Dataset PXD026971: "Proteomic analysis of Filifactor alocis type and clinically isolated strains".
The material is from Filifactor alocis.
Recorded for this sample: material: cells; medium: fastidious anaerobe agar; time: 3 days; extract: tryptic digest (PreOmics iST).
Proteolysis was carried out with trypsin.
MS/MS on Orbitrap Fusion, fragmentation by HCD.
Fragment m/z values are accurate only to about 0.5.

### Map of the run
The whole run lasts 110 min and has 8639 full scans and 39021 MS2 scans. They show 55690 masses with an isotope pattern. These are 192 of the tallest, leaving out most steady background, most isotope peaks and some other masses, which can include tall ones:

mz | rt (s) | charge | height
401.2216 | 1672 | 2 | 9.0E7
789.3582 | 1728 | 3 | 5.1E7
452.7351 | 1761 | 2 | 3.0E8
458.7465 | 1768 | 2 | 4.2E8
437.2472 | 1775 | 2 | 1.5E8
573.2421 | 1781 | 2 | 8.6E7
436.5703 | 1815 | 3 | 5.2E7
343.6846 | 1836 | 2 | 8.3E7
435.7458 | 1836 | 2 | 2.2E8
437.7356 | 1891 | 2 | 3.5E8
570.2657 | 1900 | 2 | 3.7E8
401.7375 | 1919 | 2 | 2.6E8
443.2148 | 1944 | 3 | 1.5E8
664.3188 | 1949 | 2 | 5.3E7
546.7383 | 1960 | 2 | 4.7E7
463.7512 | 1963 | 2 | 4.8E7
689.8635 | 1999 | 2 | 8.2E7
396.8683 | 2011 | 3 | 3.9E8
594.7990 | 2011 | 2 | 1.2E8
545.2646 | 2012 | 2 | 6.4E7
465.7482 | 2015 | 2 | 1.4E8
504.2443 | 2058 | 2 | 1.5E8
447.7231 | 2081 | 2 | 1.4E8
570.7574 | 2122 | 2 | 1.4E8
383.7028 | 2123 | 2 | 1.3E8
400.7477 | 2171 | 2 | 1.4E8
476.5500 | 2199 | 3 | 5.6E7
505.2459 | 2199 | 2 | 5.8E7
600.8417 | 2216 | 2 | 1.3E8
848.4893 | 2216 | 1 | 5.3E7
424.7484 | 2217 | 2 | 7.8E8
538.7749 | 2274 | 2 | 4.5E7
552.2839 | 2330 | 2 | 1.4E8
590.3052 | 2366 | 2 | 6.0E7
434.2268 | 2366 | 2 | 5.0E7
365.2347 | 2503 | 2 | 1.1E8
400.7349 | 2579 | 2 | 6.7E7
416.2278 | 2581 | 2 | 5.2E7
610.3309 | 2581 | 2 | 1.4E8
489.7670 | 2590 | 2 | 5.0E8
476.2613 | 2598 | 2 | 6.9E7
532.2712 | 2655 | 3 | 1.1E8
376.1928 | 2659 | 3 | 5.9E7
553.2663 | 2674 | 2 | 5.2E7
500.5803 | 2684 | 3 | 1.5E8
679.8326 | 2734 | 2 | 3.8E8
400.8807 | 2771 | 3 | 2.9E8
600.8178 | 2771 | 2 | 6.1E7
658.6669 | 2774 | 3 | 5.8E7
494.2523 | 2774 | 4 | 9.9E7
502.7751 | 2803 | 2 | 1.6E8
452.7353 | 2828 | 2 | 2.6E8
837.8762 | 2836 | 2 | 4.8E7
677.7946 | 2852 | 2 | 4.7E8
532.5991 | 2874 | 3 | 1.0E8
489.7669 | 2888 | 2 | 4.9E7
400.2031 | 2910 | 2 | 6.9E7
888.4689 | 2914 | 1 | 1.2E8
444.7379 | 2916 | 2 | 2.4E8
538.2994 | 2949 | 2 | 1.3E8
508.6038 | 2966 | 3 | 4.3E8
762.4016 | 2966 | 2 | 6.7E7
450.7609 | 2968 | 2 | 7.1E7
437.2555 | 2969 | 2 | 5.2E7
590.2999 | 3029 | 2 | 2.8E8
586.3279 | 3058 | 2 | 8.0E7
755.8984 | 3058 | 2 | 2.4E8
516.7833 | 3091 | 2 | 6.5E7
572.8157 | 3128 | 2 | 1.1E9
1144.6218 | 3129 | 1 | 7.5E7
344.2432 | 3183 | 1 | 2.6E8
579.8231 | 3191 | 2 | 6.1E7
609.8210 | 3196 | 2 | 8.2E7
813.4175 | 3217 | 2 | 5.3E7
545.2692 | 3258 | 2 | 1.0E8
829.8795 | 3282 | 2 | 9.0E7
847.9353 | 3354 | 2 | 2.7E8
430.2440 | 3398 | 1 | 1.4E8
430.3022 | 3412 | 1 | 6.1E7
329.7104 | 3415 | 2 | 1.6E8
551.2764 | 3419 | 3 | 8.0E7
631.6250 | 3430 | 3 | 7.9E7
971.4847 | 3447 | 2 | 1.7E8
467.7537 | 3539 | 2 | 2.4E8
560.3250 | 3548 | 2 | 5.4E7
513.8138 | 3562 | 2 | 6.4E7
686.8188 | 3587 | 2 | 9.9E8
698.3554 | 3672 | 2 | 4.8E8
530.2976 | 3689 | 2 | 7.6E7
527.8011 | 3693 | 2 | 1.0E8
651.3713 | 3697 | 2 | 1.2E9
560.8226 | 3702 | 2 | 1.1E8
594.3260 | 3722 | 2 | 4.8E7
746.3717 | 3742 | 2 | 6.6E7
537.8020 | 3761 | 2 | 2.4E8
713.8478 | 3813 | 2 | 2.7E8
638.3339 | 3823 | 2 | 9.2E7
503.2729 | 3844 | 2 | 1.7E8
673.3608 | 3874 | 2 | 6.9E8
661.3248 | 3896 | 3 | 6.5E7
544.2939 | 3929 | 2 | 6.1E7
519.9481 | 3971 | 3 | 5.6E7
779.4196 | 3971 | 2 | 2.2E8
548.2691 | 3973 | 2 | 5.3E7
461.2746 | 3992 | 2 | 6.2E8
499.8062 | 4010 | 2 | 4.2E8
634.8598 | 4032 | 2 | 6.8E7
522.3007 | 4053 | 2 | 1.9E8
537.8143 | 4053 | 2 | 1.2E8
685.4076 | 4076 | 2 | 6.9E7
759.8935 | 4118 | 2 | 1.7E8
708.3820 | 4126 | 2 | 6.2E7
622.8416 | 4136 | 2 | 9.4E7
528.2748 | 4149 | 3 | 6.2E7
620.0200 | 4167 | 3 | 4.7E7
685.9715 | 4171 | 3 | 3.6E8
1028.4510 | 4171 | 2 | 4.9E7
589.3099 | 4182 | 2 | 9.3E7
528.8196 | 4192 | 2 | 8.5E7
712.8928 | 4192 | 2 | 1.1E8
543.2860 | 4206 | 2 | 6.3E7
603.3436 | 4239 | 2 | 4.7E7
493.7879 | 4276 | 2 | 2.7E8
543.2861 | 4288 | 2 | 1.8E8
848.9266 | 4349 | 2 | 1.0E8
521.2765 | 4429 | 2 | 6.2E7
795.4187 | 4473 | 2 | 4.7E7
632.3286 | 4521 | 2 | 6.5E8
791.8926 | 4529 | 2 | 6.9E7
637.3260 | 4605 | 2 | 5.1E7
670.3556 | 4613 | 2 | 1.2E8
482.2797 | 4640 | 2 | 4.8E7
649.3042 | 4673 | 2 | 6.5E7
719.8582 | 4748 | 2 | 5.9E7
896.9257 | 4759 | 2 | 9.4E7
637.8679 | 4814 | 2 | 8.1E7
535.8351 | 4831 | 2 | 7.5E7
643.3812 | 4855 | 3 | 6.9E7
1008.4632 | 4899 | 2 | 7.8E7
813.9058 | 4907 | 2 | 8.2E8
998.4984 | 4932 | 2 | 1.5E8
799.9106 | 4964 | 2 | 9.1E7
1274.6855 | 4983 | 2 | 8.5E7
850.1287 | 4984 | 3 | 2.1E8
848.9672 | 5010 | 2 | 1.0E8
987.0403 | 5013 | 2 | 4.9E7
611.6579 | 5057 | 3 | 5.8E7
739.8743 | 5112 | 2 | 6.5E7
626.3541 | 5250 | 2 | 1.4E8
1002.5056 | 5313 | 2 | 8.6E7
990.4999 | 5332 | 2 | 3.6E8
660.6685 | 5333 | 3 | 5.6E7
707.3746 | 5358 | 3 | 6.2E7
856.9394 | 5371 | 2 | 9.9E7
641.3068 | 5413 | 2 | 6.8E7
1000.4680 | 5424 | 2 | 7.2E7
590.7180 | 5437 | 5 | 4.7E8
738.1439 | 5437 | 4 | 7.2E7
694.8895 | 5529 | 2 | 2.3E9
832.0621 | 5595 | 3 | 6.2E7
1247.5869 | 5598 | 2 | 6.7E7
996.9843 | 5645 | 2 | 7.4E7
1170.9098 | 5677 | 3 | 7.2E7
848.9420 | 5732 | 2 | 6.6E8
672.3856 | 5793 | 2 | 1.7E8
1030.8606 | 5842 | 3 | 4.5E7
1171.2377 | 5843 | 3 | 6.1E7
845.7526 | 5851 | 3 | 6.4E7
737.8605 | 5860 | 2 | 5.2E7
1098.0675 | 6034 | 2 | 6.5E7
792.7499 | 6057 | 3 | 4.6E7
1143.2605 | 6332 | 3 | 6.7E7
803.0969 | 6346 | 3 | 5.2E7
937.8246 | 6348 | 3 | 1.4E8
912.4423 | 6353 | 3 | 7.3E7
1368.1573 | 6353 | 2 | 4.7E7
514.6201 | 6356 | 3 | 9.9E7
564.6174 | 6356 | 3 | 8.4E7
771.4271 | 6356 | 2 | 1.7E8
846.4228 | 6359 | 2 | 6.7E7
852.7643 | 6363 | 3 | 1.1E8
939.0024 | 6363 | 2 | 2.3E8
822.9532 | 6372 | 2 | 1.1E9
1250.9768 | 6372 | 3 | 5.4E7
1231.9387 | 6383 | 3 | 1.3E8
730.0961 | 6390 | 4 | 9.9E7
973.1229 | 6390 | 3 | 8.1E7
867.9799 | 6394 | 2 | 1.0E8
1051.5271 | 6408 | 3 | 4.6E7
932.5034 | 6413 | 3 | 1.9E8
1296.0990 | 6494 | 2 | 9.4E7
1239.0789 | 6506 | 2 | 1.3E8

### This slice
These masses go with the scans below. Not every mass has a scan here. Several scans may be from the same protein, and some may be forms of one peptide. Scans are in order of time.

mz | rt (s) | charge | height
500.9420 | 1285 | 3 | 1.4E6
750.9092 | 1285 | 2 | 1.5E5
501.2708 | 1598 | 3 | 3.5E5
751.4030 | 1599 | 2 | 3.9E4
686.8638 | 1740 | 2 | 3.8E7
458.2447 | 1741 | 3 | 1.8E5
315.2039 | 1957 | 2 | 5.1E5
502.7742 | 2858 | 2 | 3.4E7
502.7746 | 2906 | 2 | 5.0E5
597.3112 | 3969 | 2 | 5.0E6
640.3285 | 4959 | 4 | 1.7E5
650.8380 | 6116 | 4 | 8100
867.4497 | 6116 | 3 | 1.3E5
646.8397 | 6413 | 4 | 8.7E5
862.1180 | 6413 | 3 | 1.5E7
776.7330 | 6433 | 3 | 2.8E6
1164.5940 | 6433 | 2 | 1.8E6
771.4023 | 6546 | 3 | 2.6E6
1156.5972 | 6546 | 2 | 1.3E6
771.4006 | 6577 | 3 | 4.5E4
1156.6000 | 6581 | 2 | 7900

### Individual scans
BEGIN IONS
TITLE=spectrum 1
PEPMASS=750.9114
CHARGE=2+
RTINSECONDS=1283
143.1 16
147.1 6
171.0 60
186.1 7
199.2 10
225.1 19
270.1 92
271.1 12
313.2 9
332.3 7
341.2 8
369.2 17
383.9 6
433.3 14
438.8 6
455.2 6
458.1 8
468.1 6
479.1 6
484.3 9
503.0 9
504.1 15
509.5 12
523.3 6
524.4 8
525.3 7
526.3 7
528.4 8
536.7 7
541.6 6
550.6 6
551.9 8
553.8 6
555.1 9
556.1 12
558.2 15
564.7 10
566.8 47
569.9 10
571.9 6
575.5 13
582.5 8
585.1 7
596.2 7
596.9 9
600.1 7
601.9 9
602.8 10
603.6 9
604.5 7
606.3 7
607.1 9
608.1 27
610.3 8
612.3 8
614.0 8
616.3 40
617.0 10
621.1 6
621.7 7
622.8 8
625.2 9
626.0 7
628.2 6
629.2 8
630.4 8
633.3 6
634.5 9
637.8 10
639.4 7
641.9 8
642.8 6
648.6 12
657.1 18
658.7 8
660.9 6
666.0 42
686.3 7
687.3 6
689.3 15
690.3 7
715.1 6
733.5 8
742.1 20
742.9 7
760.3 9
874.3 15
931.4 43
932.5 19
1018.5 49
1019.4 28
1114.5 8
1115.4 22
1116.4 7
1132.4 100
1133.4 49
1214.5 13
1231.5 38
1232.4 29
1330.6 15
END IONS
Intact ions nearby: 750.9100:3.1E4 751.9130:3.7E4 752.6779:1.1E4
Plausible peptides:
1) AVVVNSGNANAATGKK (99%)
Assignments:
147.1 → y1
433.3 → y4
504.1 → y5
689.3 → y7
760.3 → y8
874.3 → y9
931.4 → y10
1018.5 → y11
1132.4 → y12
566.8 → y12(2+)
1231.5 → y13
616.3 → y13(2+)
1330.6 → y14
666.0 → y14(2+)
171.0 → b2
270.1 → b3
369.2 → b4
558.2 → y6-NH3
1115.4 → y12-NH3
1214.5 → y13-NH3
610.3 → b7-NH3
143.1 → a2
341.2 → a4
455.2 → a5
690.3 → y7 iso1
932.5 → y10 iso1
1019.4 → y11 iso1
1116.4 → y12-NH3 iso1
1133.4 → y12 iso1
1232.4 → y13 iso1

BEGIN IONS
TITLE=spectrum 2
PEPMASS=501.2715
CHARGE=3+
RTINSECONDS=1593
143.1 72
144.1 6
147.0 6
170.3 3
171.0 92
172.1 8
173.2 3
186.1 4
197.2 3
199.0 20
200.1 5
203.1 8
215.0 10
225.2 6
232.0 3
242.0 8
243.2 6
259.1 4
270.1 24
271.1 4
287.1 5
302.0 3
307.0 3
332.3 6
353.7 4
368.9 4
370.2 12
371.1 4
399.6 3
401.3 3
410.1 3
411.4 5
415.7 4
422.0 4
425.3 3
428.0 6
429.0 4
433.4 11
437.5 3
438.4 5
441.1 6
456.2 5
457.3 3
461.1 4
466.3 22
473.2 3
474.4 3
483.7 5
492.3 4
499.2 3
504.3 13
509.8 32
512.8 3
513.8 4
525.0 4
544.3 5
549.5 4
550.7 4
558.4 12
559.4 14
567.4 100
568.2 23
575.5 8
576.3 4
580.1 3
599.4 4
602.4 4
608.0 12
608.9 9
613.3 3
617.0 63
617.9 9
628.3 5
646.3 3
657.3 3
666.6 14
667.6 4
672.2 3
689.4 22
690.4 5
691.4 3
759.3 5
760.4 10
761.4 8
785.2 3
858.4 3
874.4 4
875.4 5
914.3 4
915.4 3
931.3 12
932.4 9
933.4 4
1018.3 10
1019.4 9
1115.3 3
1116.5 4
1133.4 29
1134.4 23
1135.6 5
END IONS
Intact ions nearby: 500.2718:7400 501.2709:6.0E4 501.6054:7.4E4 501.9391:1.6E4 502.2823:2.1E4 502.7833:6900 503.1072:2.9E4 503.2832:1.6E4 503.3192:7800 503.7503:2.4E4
Compared with scan 1, the neutral mass is about 0.98 Da heavier. Recurring here: that scan's b2, b3, y1, y4 and y5.
Plausible peptides:
1) AVVVNSGNAN[+0.9840]AATGKK (50%)
2) AVVVN[+0.9840]SGNANAATGKK (30%)
3) AVVVNSGN[+0.9840]ANAATGKK (15%)
These differ only in where the modification sits.
Assignments, taking the likeliest candidate:
147.0 → y1
433.4 → y4
504.3 → y5
875.4 → y9
509.8 → y11(2+)
1133.4 → y12
567.4 → y12(2+)
617.0 → y13(2+)
666.6 → y14(2+)
171.0 → b2
270.1 → b3
608.0 → y13-H2O(2+)
143.1 → a2
242.0 → a3 or b5(2+)
466.3 → b5-NH3 or y10(2+)
558.4 → y12-H2O(2+) or y6-NH3
1134.4 → y12 iso1

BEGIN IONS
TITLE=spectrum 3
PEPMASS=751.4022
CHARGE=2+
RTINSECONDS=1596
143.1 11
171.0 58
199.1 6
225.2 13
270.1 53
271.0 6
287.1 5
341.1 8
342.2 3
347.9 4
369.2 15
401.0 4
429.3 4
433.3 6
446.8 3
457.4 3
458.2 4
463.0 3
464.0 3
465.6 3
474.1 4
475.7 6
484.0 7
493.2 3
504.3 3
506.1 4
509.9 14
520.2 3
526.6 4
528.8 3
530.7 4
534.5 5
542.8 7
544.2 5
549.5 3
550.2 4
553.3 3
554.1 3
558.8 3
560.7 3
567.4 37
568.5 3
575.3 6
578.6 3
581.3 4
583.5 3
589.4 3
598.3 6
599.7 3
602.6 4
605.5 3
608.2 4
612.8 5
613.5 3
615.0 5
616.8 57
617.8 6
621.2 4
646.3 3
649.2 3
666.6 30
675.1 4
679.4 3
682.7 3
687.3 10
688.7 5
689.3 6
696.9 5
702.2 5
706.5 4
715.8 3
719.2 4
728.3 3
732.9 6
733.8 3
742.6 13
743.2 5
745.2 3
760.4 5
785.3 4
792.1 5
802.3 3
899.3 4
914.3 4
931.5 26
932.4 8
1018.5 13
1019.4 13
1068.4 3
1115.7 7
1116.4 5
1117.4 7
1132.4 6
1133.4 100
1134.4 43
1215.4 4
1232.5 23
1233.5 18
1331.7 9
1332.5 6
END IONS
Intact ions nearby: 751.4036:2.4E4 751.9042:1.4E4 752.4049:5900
Compared with scan 1, the neutral mass is about 0.98 Da heavier. The peaks in common include scan 1's b3, b4, y4, y5, y7, y8, y10 and y11.
Plausible peptides:
1) AVVVN[+0.9840]SGNANAATGKK (90%)
2) AVVVNSGN[+0.9840]ANAATGKK (5%)
These differ only in where the modification sits.
Assignments, taking the likeliest candidate:
433.3 → y4
504.3 → y5
575.3 → y6
689.3 → y7
760.4 → y8
931.5 → y10
1018.5 → y11
509.9 → y11(2+)
1133.4 → y12
567.4 → y12(2+)
1232.5 → y13
616.8 → y13(2+)
1331.7 → y14
666.6 → y14(2+)
171.0 → b2
270.1 → b3
369.2 → b4
553.3 → b6-H2O
143.1 → a2
341.1 → a4
785.3 → a9
742.6 → p-H2O(2+)
932.4 → y10 iso1
1134.4 → y12 iso1
1233.5 → y13 iso1
1332.5 → y14 iso1

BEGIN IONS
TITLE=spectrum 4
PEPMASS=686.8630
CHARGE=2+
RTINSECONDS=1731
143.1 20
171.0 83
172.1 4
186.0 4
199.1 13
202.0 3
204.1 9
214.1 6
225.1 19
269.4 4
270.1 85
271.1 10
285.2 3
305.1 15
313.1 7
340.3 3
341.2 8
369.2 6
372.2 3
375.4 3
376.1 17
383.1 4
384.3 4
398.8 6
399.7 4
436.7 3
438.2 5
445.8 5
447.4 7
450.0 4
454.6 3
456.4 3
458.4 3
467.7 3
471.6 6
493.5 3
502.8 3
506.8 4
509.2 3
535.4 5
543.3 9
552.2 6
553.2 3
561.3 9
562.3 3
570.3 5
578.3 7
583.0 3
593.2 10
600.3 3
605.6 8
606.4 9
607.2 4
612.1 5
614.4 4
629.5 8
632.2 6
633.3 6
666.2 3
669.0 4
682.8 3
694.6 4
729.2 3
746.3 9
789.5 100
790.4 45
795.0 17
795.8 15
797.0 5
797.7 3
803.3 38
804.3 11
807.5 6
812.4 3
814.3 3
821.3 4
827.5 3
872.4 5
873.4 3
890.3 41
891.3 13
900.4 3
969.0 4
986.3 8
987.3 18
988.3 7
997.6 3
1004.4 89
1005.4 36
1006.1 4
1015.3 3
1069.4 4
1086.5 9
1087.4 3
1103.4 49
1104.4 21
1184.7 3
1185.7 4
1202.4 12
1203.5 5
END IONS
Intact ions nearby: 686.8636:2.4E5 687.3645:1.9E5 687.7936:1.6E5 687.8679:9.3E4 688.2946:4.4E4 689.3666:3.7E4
Relative to scan 1, the neutral mass is about 128.10 Da lighter. Recurring here: that scan's b2, b3 and b4. Moved by the same mass: scan 1's y4 to 305.1 (y3 here), y5 to 376.1 (y4 here), y7 to 561.3 (y6 here), y8 to 632.2 (y7 here), y9 to 746.3 (y8 here).
Plausible peptides:
1) AVVVNSGNANAATGK (99%)
Assignments:
204.1 → y2
305.1 → y3
376.1 → y4
561.3 → y6
632.2 → y7
746.3 → y8
803.3 → y9
890.3 → y10
1004.4 → y11
1103.4 → y12
1202.4 → y13
171.0 → b2
270.1 → b3
369.2 → b4
570.3 → b6
812.4 → b9
997.6 → b11
186.0 → y2-H2O
729.2 → y8-NH3
872.4 → y10-H2O
986.3 → y11-H2O
987.3 → y11-NH3
1086.5 → y12-NH3
143.1 → a2
341.2 → a4
543.3 → y6-H2O or y12-H2O(2+)
562.3 → y6 iso1
804.3 → y9 iso1
891.3 → y10 iso1
988.3 → y11-NH3 iso1
1005.4 → y11 iso1
1087.4 → y12-NH3 iso1
1104.4 → y12 iso1
1203.5 → y13 iso1

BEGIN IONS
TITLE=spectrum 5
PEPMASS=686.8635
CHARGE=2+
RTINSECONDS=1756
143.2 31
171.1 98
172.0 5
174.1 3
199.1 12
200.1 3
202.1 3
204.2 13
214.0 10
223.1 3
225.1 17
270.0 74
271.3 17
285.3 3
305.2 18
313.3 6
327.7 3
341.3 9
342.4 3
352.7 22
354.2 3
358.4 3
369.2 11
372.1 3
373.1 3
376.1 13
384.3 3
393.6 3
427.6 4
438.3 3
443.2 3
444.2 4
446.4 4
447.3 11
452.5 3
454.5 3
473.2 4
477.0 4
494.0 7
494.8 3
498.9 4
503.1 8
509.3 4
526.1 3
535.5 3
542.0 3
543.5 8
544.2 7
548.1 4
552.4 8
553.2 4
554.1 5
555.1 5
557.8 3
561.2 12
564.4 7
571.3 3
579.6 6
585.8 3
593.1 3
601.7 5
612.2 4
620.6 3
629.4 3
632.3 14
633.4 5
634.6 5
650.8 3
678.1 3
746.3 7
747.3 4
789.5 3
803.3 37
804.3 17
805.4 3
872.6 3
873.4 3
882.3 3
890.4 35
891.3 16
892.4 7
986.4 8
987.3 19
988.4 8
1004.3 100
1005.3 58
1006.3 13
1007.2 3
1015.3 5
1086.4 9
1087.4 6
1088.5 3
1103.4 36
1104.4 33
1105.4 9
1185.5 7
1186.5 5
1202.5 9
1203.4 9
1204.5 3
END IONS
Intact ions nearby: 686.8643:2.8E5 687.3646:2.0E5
Same precursor as scan 4 and at about the same time. Recurring here: that scan's y6, y7, y8, y9, y10, y11, y12 and y13.
Plausible peptides:
1) AVVVNSGNANAATGK (99%)
Assignments:
204.2 → y2
305.2 → y3
376.1 → y4
447.3 → y5
561.2 → y6
632.3 → y7
746.3 → y8
803.3 → y9
890.4 → y10
1004.3 → y11
1103.4 → y12
1202.5 → y13
171.1 → b2
270.0 → b3
369.2 → b4
544.2 → y6-NH3
873.4 → y10-NH3
986.4 → y11-H2O
987.3 → y11-NH3
1086.4 → y12-NH3
143.2 → a2
341.3 → a4
633.4 → y7 iso1
747.3 → y8 iso1
804.3 → y9 iso1
891.3 → y10 iso1
988.4 → y11-NH3 iso1
1005.3 → y11 iso1
1087.4 → y12-NH3 iso1
1203.4 → y13 iso1

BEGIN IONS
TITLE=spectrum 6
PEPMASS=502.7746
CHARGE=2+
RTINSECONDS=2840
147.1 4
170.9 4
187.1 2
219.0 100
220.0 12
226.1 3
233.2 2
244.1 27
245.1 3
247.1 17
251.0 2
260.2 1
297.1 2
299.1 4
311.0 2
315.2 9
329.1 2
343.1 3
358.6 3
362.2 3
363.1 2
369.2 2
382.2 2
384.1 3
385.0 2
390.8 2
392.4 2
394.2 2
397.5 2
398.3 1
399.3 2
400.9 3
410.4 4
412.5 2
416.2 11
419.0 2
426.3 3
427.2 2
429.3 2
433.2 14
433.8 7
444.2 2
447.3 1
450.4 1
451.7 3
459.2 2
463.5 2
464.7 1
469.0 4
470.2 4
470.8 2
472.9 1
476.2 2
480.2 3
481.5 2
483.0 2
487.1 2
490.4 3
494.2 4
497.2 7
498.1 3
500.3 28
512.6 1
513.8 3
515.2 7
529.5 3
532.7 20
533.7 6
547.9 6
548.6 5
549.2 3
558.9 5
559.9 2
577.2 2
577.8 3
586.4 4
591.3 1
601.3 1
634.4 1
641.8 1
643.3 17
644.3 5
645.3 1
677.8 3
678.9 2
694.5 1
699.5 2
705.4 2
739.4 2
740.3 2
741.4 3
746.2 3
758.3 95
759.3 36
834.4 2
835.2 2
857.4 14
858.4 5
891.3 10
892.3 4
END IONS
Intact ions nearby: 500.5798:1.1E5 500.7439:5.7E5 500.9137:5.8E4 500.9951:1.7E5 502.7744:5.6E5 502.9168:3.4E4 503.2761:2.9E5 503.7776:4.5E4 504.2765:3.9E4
Plausible peptides:
1) FVDGGITAPK (99%)
Assignments:
147.1 → y1
244.1 → y2
315.2 → y3
416.2 → y4
586.4 → y6
643.3 → y7
758.3 → y8
857.4 → y9
247.1 → b2
362.2 → b3
226.1 → y2-H2O
740.3 → y8-H2O
219.0 → a2
644.3 → y7 iso1
759.3 → y8 iso1

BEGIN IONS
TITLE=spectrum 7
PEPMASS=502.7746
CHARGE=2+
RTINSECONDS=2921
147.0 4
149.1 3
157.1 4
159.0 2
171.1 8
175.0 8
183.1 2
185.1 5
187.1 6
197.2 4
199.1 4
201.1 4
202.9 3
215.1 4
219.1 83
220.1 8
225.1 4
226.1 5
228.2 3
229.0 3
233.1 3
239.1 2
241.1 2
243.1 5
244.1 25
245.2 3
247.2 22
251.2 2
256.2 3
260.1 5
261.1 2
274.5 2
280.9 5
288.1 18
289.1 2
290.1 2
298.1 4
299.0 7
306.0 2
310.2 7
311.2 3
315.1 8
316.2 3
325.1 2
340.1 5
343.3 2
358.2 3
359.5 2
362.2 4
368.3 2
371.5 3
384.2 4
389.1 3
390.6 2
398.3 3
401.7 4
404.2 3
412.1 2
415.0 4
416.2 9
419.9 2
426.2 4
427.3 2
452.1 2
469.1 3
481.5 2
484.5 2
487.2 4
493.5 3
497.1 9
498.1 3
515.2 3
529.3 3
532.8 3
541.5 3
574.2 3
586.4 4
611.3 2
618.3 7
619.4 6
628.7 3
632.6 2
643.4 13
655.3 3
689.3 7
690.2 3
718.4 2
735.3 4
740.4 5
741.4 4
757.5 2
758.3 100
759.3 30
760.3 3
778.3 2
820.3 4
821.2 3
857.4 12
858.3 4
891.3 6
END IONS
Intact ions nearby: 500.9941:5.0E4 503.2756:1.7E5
The same precursor as scan 6. Shared peaks include that scan's y1, y2, y3, y4, y6, y7, y8 and y9.
Plausible peptides:
1) FVDGGITAPK (99%)
Assignments:
147.0 → y1
244.1 → y2
315.1 → y3
416.2 → y4
529.3 → y5
586.4 → y6
643.4 → y7
758.3 → y8
857.4 → y9
247.2 → b2
298.1 → y3-NH3
229.0 → b2-H2O
219.1 → a2
759.3 → y8 iso1

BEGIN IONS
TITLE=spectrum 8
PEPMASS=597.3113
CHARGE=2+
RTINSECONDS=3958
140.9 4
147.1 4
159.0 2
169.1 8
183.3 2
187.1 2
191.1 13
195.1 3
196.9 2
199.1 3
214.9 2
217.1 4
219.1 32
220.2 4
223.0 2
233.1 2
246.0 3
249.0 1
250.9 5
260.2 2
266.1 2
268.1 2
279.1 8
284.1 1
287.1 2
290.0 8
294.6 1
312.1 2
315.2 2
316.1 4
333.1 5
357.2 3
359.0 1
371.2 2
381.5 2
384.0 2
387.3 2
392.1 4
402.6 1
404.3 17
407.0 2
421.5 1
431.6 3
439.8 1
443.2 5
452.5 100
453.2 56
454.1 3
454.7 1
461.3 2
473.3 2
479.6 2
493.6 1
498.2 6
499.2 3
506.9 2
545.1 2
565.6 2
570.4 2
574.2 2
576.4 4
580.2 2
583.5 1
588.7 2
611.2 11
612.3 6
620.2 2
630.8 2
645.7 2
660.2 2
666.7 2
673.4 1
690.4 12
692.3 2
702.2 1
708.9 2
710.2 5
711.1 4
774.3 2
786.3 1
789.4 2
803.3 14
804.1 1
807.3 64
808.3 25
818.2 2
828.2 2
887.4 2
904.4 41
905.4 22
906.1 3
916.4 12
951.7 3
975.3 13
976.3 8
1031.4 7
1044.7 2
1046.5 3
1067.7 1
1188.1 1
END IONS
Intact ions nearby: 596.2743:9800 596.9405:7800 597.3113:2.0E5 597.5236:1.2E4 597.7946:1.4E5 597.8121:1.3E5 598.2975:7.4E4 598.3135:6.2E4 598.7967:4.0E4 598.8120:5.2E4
Plausible peptides:
1) FAAPPVLYC[+57.0215]R (99%)
Assignments:
498.2 → y3
611.2 → y4
710.2 → y5
807.3 → y6
404.3 → y6(2+)
904.4 → y7
452.5 → y7(2+)
975.3 → y8
1046.5 → y9
219.1 → b2
290.0 → b3
191.1 → a2
612.3 → y4 iso1
808.3 → y6 iso1
905.4 → y7 iso1
976.3 → y8 iso1

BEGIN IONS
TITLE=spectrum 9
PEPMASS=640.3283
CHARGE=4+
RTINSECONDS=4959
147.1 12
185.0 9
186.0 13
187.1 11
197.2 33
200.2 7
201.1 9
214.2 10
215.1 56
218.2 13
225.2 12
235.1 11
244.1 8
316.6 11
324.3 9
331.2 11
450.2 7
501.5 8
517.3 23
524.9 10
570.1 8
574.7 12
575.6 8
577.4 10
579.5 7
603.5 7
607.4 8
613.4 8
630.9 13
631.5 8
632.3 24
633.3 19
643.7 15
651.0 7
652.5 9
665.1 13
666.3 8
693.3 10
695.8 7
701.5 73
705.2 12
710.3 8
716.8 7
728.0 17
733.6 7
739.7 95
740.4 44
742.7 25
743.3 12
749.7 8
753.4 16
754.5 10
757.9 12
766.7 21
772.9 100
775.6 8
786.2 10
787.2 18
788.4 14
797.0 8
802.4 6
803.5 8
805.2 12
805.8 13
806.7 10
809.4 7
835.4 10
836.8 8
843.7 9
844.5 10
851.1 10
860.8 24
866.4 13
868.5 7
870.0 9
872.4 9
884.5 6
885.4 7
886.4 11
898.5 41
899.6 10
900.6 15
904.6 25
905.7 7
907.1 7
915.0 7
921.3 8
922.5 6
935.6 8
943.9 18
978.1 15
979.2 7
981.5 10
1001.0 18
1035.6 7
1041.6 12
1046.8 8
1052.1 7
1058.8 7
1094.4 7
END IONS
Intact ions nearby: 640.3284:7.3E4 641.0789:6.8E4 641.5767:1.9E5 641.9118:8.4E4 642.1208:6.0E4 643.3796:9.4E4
Plausible peptides: none found

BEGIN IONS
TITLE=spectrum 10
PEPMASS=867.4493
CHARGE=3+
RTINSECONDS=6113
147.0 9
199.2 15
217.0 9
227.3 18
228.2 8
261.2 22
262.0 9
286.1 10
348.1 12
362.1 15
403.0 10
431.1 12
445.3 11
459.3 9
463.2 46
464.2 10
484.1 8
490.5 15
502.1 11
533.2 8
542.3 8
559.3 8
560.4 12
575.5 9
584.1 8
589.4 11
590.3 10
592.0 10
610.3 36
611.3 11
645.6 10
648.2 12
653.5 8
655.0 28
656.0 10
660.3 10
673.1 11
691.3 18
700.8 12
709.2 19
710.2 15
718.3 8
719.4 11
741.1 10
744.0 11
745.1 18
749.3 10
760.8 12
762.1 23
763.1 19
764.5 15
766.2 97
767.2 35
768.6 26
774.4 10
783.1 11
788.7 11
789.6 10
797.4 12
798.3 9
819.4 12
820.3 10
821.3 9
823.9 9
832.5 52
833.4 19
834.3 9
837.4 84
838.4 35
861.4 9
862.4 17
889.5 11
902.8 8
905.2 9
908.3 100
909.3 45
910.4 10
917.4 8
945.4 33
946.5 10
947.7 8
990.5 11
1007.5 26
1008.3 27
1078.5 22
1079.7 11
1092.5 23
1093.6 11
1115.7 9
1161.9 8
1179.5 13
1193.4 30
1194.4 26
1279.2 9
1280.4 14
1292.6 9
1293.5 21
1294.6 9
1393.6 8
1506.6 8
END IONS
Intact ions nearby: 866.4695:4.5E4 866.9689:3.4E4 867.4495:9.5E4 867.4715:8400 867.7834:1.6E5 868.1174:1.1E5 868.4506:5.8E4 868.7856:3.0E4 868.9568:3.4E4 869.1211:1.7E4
Plausible peptides:
1) SGKLDM[+15.9949]AILFSEVDAVAAGVFTTNK (99%)
Assignments:
147.0 → y1
261.2 → y2
362.1 → y3
463.2 → y4
610.3 → y5
709.2 → y6
766.2 → y7
837.4 → y8
908.3 → y9
1007.5 → y10
1078.5 → y11
1193.4 → y12
1292.6 → y13
648.2 → b6
719.4 → b7
832.5 → b8
945.4 → b9
1092.5 → b10
1179.5 → b11
655.0 → b12(2+)
762.1 → b14(2+)
797.4 → b15(2+)
445.3 → y4-H2O
749.3 → y7-NH3
990.5 → y10-NH3
484.1 → b5-NH3
691.3 → y6-H2O or a7
464.2 → y4 iso1
611.3 → y5 iso1
767.2 → y7 iso1
833.4 → b8 iso1
838.4 → y8 iso1
909.3 → y9 iso1
1079.7 → y11 iso1
1093.6 → b10 iso1
1194.4 → y12 iso1

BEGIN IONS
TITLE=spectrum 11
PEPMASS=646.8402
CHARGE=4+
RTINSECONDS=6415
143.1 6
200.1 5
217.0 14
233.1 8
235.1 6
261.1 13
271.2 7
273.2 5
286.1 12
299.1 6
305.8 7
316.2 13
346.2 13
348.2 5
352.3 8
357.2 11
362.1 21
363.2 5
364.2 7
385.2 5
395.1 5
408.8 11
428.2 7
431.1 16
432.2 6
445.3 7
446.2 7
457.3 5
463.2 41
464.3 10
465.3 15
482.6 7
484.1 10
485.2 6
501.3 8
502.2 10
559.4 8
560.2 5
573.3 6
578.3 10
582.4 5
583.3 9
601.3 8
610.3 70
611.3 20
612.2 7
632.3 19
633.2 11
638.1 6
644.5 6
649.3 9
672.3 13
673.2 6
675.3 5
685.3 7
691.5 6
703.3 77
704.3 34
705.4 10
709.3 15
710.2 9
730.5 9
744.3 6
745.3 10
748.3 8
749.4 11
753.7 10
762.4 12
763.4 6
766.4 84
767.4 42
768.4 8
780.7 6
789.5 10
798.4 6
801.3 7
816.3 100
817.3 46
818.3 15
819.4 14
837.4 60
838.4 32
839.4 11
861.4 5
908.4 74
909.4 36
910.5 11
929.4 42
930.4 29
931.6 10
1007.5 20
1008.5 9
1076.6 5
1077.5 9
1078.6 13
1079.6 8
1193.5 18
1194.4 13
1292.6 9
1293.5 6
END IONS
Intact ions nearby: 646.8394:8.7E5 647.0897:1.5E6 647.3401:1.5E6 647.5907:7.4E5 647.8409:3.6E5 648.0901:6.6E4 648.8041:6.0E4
Relative to scan 10, this peptide measures about 15.99 Da lighter. Recurring here: that scan's y5, y6, y7, y8, y9, y10, y11 and y12. Moved by the same mass: that scan's b6 to 632.3, b7 to 703.3, b8 to 816.3, b9 to 929.4, b10 to 1076.6.
Plausible peptides:
1) SGKLDMAILFSEVDAVAAGVFTTNK (99%)
Assignments:
261.1 → y2
362.1 → y3
463.2 → y4
610.3 → y5
709.3 → y6
766.4 → y7
837.4 → y8
908.4 → y9
1007.5 → y10
1078.6 → y11
1193.5 → y12
273.2 → b3
501.3 → b5
632.3 → b6
703.3 → b7
352.3 → b7(2+)
816.3 → b8
408.8 → b8(2+)
929.4 → b9
465.3 → b9(2+)
1076.6 → b10
582.4 → b11(2+)
753.7 → b14(2+)
789.5 → b15(2+)
748.3 → y7-H2O
484.1 → b5-NH3
685.3 → b7-H2O
798.4 → b8-H2O
675.3 → a7
1292.6 → y13 or b12
363.2 → y3 iso1
464.3 → y4 iso1
611.3 → y5 iso1
704.3 → b7 iso1
710.2 → y6 iso1
767.4 → y7 iso1
817.3 → b8 iso1
838.4 → y8 iso1
909.4 → y9 iso1
930.4 → b9 iso1
1008.5 → y10 iso1
1079.6 → y11 iso1
1194.4 → y12 iso1

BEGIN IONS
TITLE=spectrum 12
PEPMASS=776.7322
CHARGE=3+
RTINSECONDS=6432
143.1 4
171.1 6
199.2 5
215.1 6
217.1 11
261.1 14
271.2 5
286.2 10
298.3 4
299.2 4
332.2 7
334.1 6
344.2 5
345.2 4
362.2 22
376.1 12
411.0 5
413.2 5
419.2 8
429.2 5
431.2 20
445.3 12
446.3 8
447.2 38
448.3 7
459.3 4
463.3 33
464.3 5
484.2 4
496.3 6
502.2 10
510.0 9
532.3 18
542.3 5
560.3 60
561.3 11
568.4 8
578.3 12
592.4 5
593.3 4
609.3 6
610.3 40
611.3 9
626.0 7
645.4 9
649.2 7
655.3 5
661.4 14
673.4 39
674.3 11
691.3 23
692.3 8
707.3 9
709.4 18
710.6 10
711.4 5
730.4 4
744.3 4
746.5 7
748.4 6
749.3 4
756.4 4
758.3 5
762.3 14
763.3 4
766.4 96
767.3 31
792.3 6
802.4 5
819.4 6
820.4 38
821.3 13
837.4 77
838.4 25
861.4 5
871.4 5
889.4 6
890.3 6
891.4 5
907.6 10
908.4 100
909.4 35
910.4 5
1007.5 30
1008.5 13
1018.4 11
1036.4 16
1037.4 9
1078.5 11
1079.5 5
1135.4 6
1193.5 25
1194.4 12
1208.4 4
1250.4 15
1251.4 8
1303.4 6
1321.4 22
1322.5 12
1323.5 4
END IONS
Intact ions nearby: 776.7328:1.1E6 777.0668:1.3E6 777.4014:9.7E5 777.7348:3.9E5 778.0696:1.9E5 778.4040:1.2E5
Relative to scan 10, this peptide measures about 272.15 Da lighter. The peaks in common include that scan's y5, y6, y7, y8, y9, y10, y11 and y12. Shifted by that mass: scan 10's b6 to 376.1 (b3 here), b7 to 447.2 (b4 here), b8 to 560.3 (b5 here), b9 to 673.4 (b6 here), b10 to 820.4 (b7 here).
Plausible peptides:
1) LDM[+15.9949]AILFSEVDAVAAGVFTTNK (99%)
Assignments:
261.1 → y2
362.2 → y3
463.3 → y4
610.3 → y5
709.4 → y6
766.4 → y7
837.4 → y8
908.4 → y9
1007.5 → y10
1078.5 → y11
1193.5 → y12
376.1 → b3
447.2 → b4
560.3 → b5
673.4 → b6
820.4 → b7
907.6 → b8
1036.4 → b9
568.4 → b10(2+)
1250.4 → b11
626.0 → b11(2+)
661.4 → b12(2+)
344.2 → y3-H2O
592.4 → y5-H2O
691.3 → y6-H2O
748.4 → y7-H2O
429.2 → b4-H2O
542.3 → b5-H2O
655.3 → b6-H2O
802.4 → b7-H2O
1018.4 → b9-H2O
645.4 → a6
448.3 → b4 iso1
464.3 → y4 iso1
561.3 → b5 iso1
611.3 → y5 iso1
674.3 → b6 iso1
767.3 → y7 iso1
821.3 → b7 iso1
838.4 → y8 iso1
909.4 → y9 iso1
1008.5 → y10 iso1
1037.4 → b9 iso1
1079.5 → y11 iso1
1194.4 → y12 iso1
1251.4 → b11 iso1

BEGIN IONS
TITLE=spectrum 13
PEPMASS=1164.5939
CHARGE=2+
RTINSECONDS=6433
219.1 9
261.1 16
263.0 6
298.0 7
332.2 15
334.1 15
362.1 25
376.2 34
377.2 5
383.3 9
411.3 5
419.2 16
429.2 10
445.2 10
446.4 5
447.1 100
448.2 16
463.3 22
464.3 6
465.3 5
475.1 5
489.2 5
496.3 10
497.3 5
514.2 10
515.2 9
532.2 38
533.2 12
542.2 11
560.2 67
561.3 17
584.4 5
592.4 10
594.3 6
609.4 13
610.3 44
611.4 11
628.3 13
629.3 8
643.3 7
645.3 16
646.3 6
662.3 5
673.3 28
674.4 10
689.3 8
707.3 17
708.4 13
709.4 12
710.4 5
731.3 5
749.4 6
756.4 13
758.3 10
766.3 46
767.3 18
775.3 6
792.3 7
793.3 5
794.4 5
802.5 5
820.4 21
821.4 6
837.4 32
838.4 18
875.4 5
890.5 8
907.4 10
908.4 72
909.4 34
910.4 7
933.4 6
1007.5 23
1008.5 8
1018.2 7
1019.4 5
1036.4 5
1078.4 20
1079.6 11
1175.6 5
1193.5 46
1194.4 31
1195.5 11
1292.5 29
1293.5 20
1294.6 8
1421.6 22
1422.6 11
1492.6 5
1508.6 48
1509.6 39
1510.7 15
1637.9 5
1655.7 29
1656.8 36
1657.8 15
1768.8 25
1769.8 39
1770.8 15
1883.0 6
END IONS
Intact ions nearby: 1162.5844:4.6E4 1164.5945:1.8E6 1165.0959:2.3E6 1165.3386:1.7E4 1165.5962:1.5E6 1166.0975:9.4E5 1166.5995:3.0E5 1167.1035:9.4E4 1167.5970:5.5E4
The same neutral mass as scan 12, at another charge and at about the same time. Shared peaks include scan 12's y4, y5, y7, y8, y9, y10, y11 and y12.
Plausible peptides:
1) LDM[+15.9949]AILFSEVDAVAAGVFTTNK (99%)
Assignments:
261.1 → y2
362.1 → y3
463.3 → y4
610.3 → y5
766.3 → y7
837.4 → y8
908.4 → y9
1007.5 → y10
1078.4 → y11
1193.5 → y12
1292.5 → y13
1421.6 → y14
1508.6 → y15
1655.7 → y16
1768.8 → y17
376.2 → b3
447.1 → b4
560.2 → b5
673.3 → b6
820.4 → b7
907.4 → b8
1036.4 → b9
445.2 → y4-H2O
749.4 → y7-NH3
890.5 → y9-H2O
1175.6 → y12-H2O
429.2 → b4-H2O
542.2 → b5-H2O
802.5 → b7-H2O
1018.2 → b9-H2O
419.2 → a4
532.2 → a5
645.3 → a6
792.3 → a7
377.2 → b3 iso1
448.2 → b4 iso1
464.3 → y4 iso1
561.3 → b5 iso1
611.4 → y5 iso1
674.4 → b6 iso1
767.3 → y7 iso1
821.4 → b7 iso1
838.4 → y8 iso1
909.4 → y9 iso1
1079.6 → y11 iso1
1194.4 → y12 iso1
1293.5 → y13 iso1
1422.6 → y14 iso1
1509.6 → y15 iso1
1656.8 → y16 iso1

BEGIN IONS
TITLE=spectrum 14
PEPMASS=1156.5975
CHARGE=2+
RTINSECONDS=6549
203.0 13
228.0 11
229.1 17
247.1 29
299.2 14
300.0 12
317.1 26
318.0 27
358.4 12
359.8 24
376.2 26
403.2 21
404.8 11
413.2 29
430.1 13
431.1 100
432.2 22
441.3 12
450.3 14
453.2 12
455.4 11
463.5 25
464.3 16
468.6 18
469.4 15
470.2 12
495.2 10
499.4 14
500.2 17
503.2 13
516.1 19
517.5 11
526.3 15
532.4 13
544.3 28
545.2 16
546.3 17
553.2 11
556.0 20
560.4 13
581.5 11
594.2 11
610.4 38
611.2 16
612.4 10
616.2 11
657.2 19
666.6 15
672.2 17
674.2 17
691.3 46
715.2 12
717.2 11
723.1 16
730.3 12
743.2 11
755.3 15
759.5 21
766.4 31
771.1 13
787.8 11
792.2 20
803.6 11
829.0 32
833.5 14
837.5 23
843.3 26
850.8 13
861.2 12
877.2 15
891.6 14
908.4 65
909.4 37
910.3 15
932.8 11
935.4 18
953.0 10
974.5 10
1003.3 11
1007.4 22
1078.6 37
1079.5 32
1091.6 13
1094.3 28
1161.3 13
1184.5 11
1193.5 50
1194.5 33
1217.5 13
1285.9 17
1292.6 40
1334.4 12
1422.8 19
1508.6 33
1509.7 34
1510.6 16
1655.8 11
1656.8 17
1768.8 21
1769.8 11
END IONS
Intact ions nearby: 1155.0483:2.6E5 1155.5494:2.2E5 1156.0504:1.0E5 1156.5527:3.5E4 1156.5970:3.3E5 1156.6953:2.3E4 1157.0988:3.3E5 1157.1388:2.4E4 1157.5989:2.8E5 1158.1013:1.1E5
Relative to scan 13, this peptide measures about 15.99 Da lighter. Shared peaks include that scan's y9, y10, y11, y12, y13, y15, y16 and y17. Shifted by that mass: scan 13's b4 to 431.1, b5 to 544.3, b6 to 657.2, b8 to 891.6.
Plausible peptides:
1) LDMAILFSEVDAVAAGVFTTNK (99%)
Assignments:
463.5 → y4
610.4 → y5
766.4 → y7
837.5 → y8
908.4 → y9
1007.4 → y10
1078.6 → y11
1193.5 → y12
1292.6 → y13
1508.6 → y15
1655.8 → y16
1768.8 → y17
229.1 → b2
431.1 → b4
544.3 → b5
657.2 → b6
891.6 → b8
413.2 → b4-H2O
526.3 → b5-H2O
403.2 → a4
1091.6 → a10
432.2 → b4 iso1
611.2 → y5 iso1
909.4 → y9 iso1
1079.5 → y11 iso1
1194.5 → y12 iso1
1509.7 → y15 iso1
1769.8 → y17 iso1

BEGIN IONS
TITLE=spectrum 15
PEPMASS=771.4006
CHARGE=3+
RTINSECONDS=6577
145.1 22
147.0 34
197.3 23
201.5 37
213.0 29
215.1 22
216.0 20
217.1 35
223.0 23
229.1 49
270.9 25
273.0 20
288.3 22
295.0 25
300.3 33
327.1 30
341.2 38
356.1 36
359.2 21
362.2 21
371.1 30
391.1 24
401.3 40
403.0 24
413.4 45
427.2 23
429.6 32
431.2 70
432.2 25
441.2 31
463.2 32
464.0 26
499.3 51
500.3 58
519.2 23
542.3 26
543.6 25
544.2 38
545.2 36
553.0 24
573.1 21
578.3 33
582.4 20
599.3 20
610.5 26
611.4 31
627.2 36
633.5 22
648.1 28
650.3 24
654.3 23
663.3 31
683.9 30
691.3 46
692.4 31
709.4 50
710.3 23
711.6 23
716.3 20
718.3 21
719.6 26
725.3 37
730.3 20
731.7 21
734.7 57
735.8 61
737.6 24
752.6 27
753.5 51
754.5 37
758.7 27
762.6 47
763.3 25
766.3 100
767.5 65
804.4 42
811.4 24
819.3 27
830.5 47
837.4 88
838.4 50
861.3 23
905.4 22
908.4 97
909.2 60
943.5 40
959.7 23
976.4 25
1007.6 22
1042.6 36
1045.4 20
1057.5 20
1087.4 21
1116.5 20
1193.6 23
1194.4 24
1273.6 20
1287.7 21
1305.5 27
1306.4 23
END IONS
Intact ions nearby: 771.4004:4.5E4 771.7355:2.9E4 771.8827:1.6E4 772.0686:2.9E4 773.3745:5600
The same neutral mass as scan 14, in a different charge state and at about the same time. Recurring here: that scan's b4, b5, y4, y7, y8, y9, y10 and y12.
Plausible peptides:
1) LDMAILFSEVDAVAAGVFTTNK (98%)
Assignments:
147.0 → y1
362.2 → y3
463.2 → y4
709.4 → y6
766.3 → y7
837.4 → y8
908.4 → y9
1007.6 → y10
1193.6 → y12
711.6 → y14(2+)
1042.6 → y20(2+)
229.1 → b2
431.2 → b4
544.2 → b5
804.4 → b7
1305.5 → b12
432.2 → b4 iso1
710.3 → y6 iso1
838.4 → y8 iso1
909.2 → y9 iso1
1306.4 → b12 iso1

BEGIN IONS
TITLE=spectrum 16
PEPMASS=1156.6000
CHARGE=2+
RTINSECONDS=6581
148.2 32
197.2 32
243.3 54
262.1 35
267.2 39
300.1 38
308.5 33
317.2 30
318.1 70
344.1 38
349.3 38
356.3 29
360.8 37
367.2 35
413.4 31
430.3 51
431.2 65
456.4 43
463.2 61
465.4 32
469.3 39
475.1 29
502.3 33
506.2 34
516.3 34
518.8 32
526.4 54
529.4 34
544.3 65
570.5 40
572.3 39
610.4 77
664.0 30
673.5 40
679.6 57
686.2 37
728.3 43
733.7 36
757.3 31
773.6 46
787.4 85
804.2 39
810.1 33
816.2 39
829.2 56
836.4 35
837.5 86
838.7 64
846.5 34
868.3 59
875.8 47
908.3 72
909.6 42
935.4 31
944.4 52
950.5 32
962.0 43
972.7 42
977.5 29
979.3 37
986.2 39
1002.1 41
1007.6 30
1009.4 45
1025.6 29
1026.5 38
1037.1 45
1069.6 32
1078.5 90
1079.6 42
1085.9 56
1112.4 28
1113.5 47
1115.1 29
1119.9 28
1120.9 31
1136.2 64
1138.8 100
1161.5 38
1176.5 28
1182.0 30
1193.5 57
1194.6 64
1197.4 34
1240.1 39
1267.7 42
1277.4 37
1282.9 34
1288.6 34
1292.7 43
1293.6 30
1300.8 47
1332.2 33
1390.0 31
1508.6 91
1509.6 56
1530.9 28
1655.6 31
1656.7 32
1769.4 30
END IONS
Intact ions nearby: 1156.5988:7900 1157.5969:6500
The same precursor as scan 14. The peaks in common include scan 14's y8, y9, y10, y11, y12, y13, y15 and y16.
Plausible peptides:
1) LDMAILFSEVDAVAAGVFTTNK (99%)
Assignments:
463.2 → y4
610.4 → y5
837.5 → y8
908.3 → y9
1007.6 → y10
1078.5 → y11
1193.5 → y12
1292.7 → y13
1508.6 → y15
1655.6 → y16
977.5 → y19(2+)
431.2 → b4
544.3 → b5
804.2 → b7
1119.9 → b10
1176.5 → y12-NH3
1079.6 → y11 iso1
1293.6 → y13 iso1
1509.6 → y15 iso1
1656.7 → y16 iso1

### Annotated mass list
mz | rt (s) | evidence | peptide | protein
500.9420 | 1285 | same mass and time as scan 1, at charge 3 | AVVVNSGNANAATGKK | argJ
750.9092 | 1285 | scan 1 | AVVVNSGNANAATGKK | argJ
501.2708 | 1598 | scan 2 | AVVVNSGNAN[+0.9840]AATGKK (site uncertain) | argJ
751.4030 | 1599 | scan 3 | AVVVN[+0.9840]SGNANAATGKK (site uncertain) | argJ
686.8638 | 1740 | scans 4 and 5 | AVVVNSGNANAATGK | argJ
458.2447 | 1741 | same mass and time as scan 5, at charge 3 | AVVVNSGNANAATGK | argJ
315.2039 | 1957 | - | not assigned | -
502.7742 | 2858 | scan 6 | FVDGGITAPK | argJ
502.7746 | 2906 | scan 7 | FVDGGITAPK | argJ
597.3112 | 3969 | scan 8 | FAAPPVLYC[+57.0215]R | argJ
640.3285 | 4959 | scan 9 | not assigned | -
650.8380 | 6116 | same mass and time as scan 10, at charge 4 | SGKLDM[+15.9949]AILFSEVDAVAAGVFTTNK | argJ
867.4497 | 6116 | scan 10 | SGKLDM[+15.9949]AILFSEVDAVAAGVFTTNK | argJ
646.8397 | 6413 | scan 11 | SGKLDMAILFSEVDAVAAGVFTTNK | argJ
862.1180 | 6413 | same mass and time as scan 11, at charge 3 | SGKLDMAILFSEVDAVAAGVFTTNK | argJ
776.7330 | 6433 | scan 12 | LDM[+15.9949]AILFSEVDAVAAGVFTTNK | argJ
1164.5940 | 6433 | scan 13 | LDM[+15.9949]AILFSEVDAVAAGVFTTNK | argJ
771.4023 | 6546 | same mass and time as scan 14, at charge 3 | LDMAILFSEVDAVAAGVFTTNK | argJ
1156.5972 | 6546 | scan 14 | LDMAILFSEVDAVAAGVFTTNK | argJ
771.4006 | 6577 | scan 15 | LDMAILFSEVDAVAAGVFTTNK | argJ
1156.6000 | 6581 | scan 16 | LDMAILFSEVDAVAAGVFTTNK | argJ

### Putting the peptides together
- Scans 1, 2, 3, 4, 5, 6, 7, 8, 10, 11, 12, 13, 14, 15 and 16: 6 peptides of Arginine biosynthesis bifunctional protein ArgJ (argJ, D6GTX8). These scans cover residues 7-16, 32-66 and 76-91 of its 408 residues.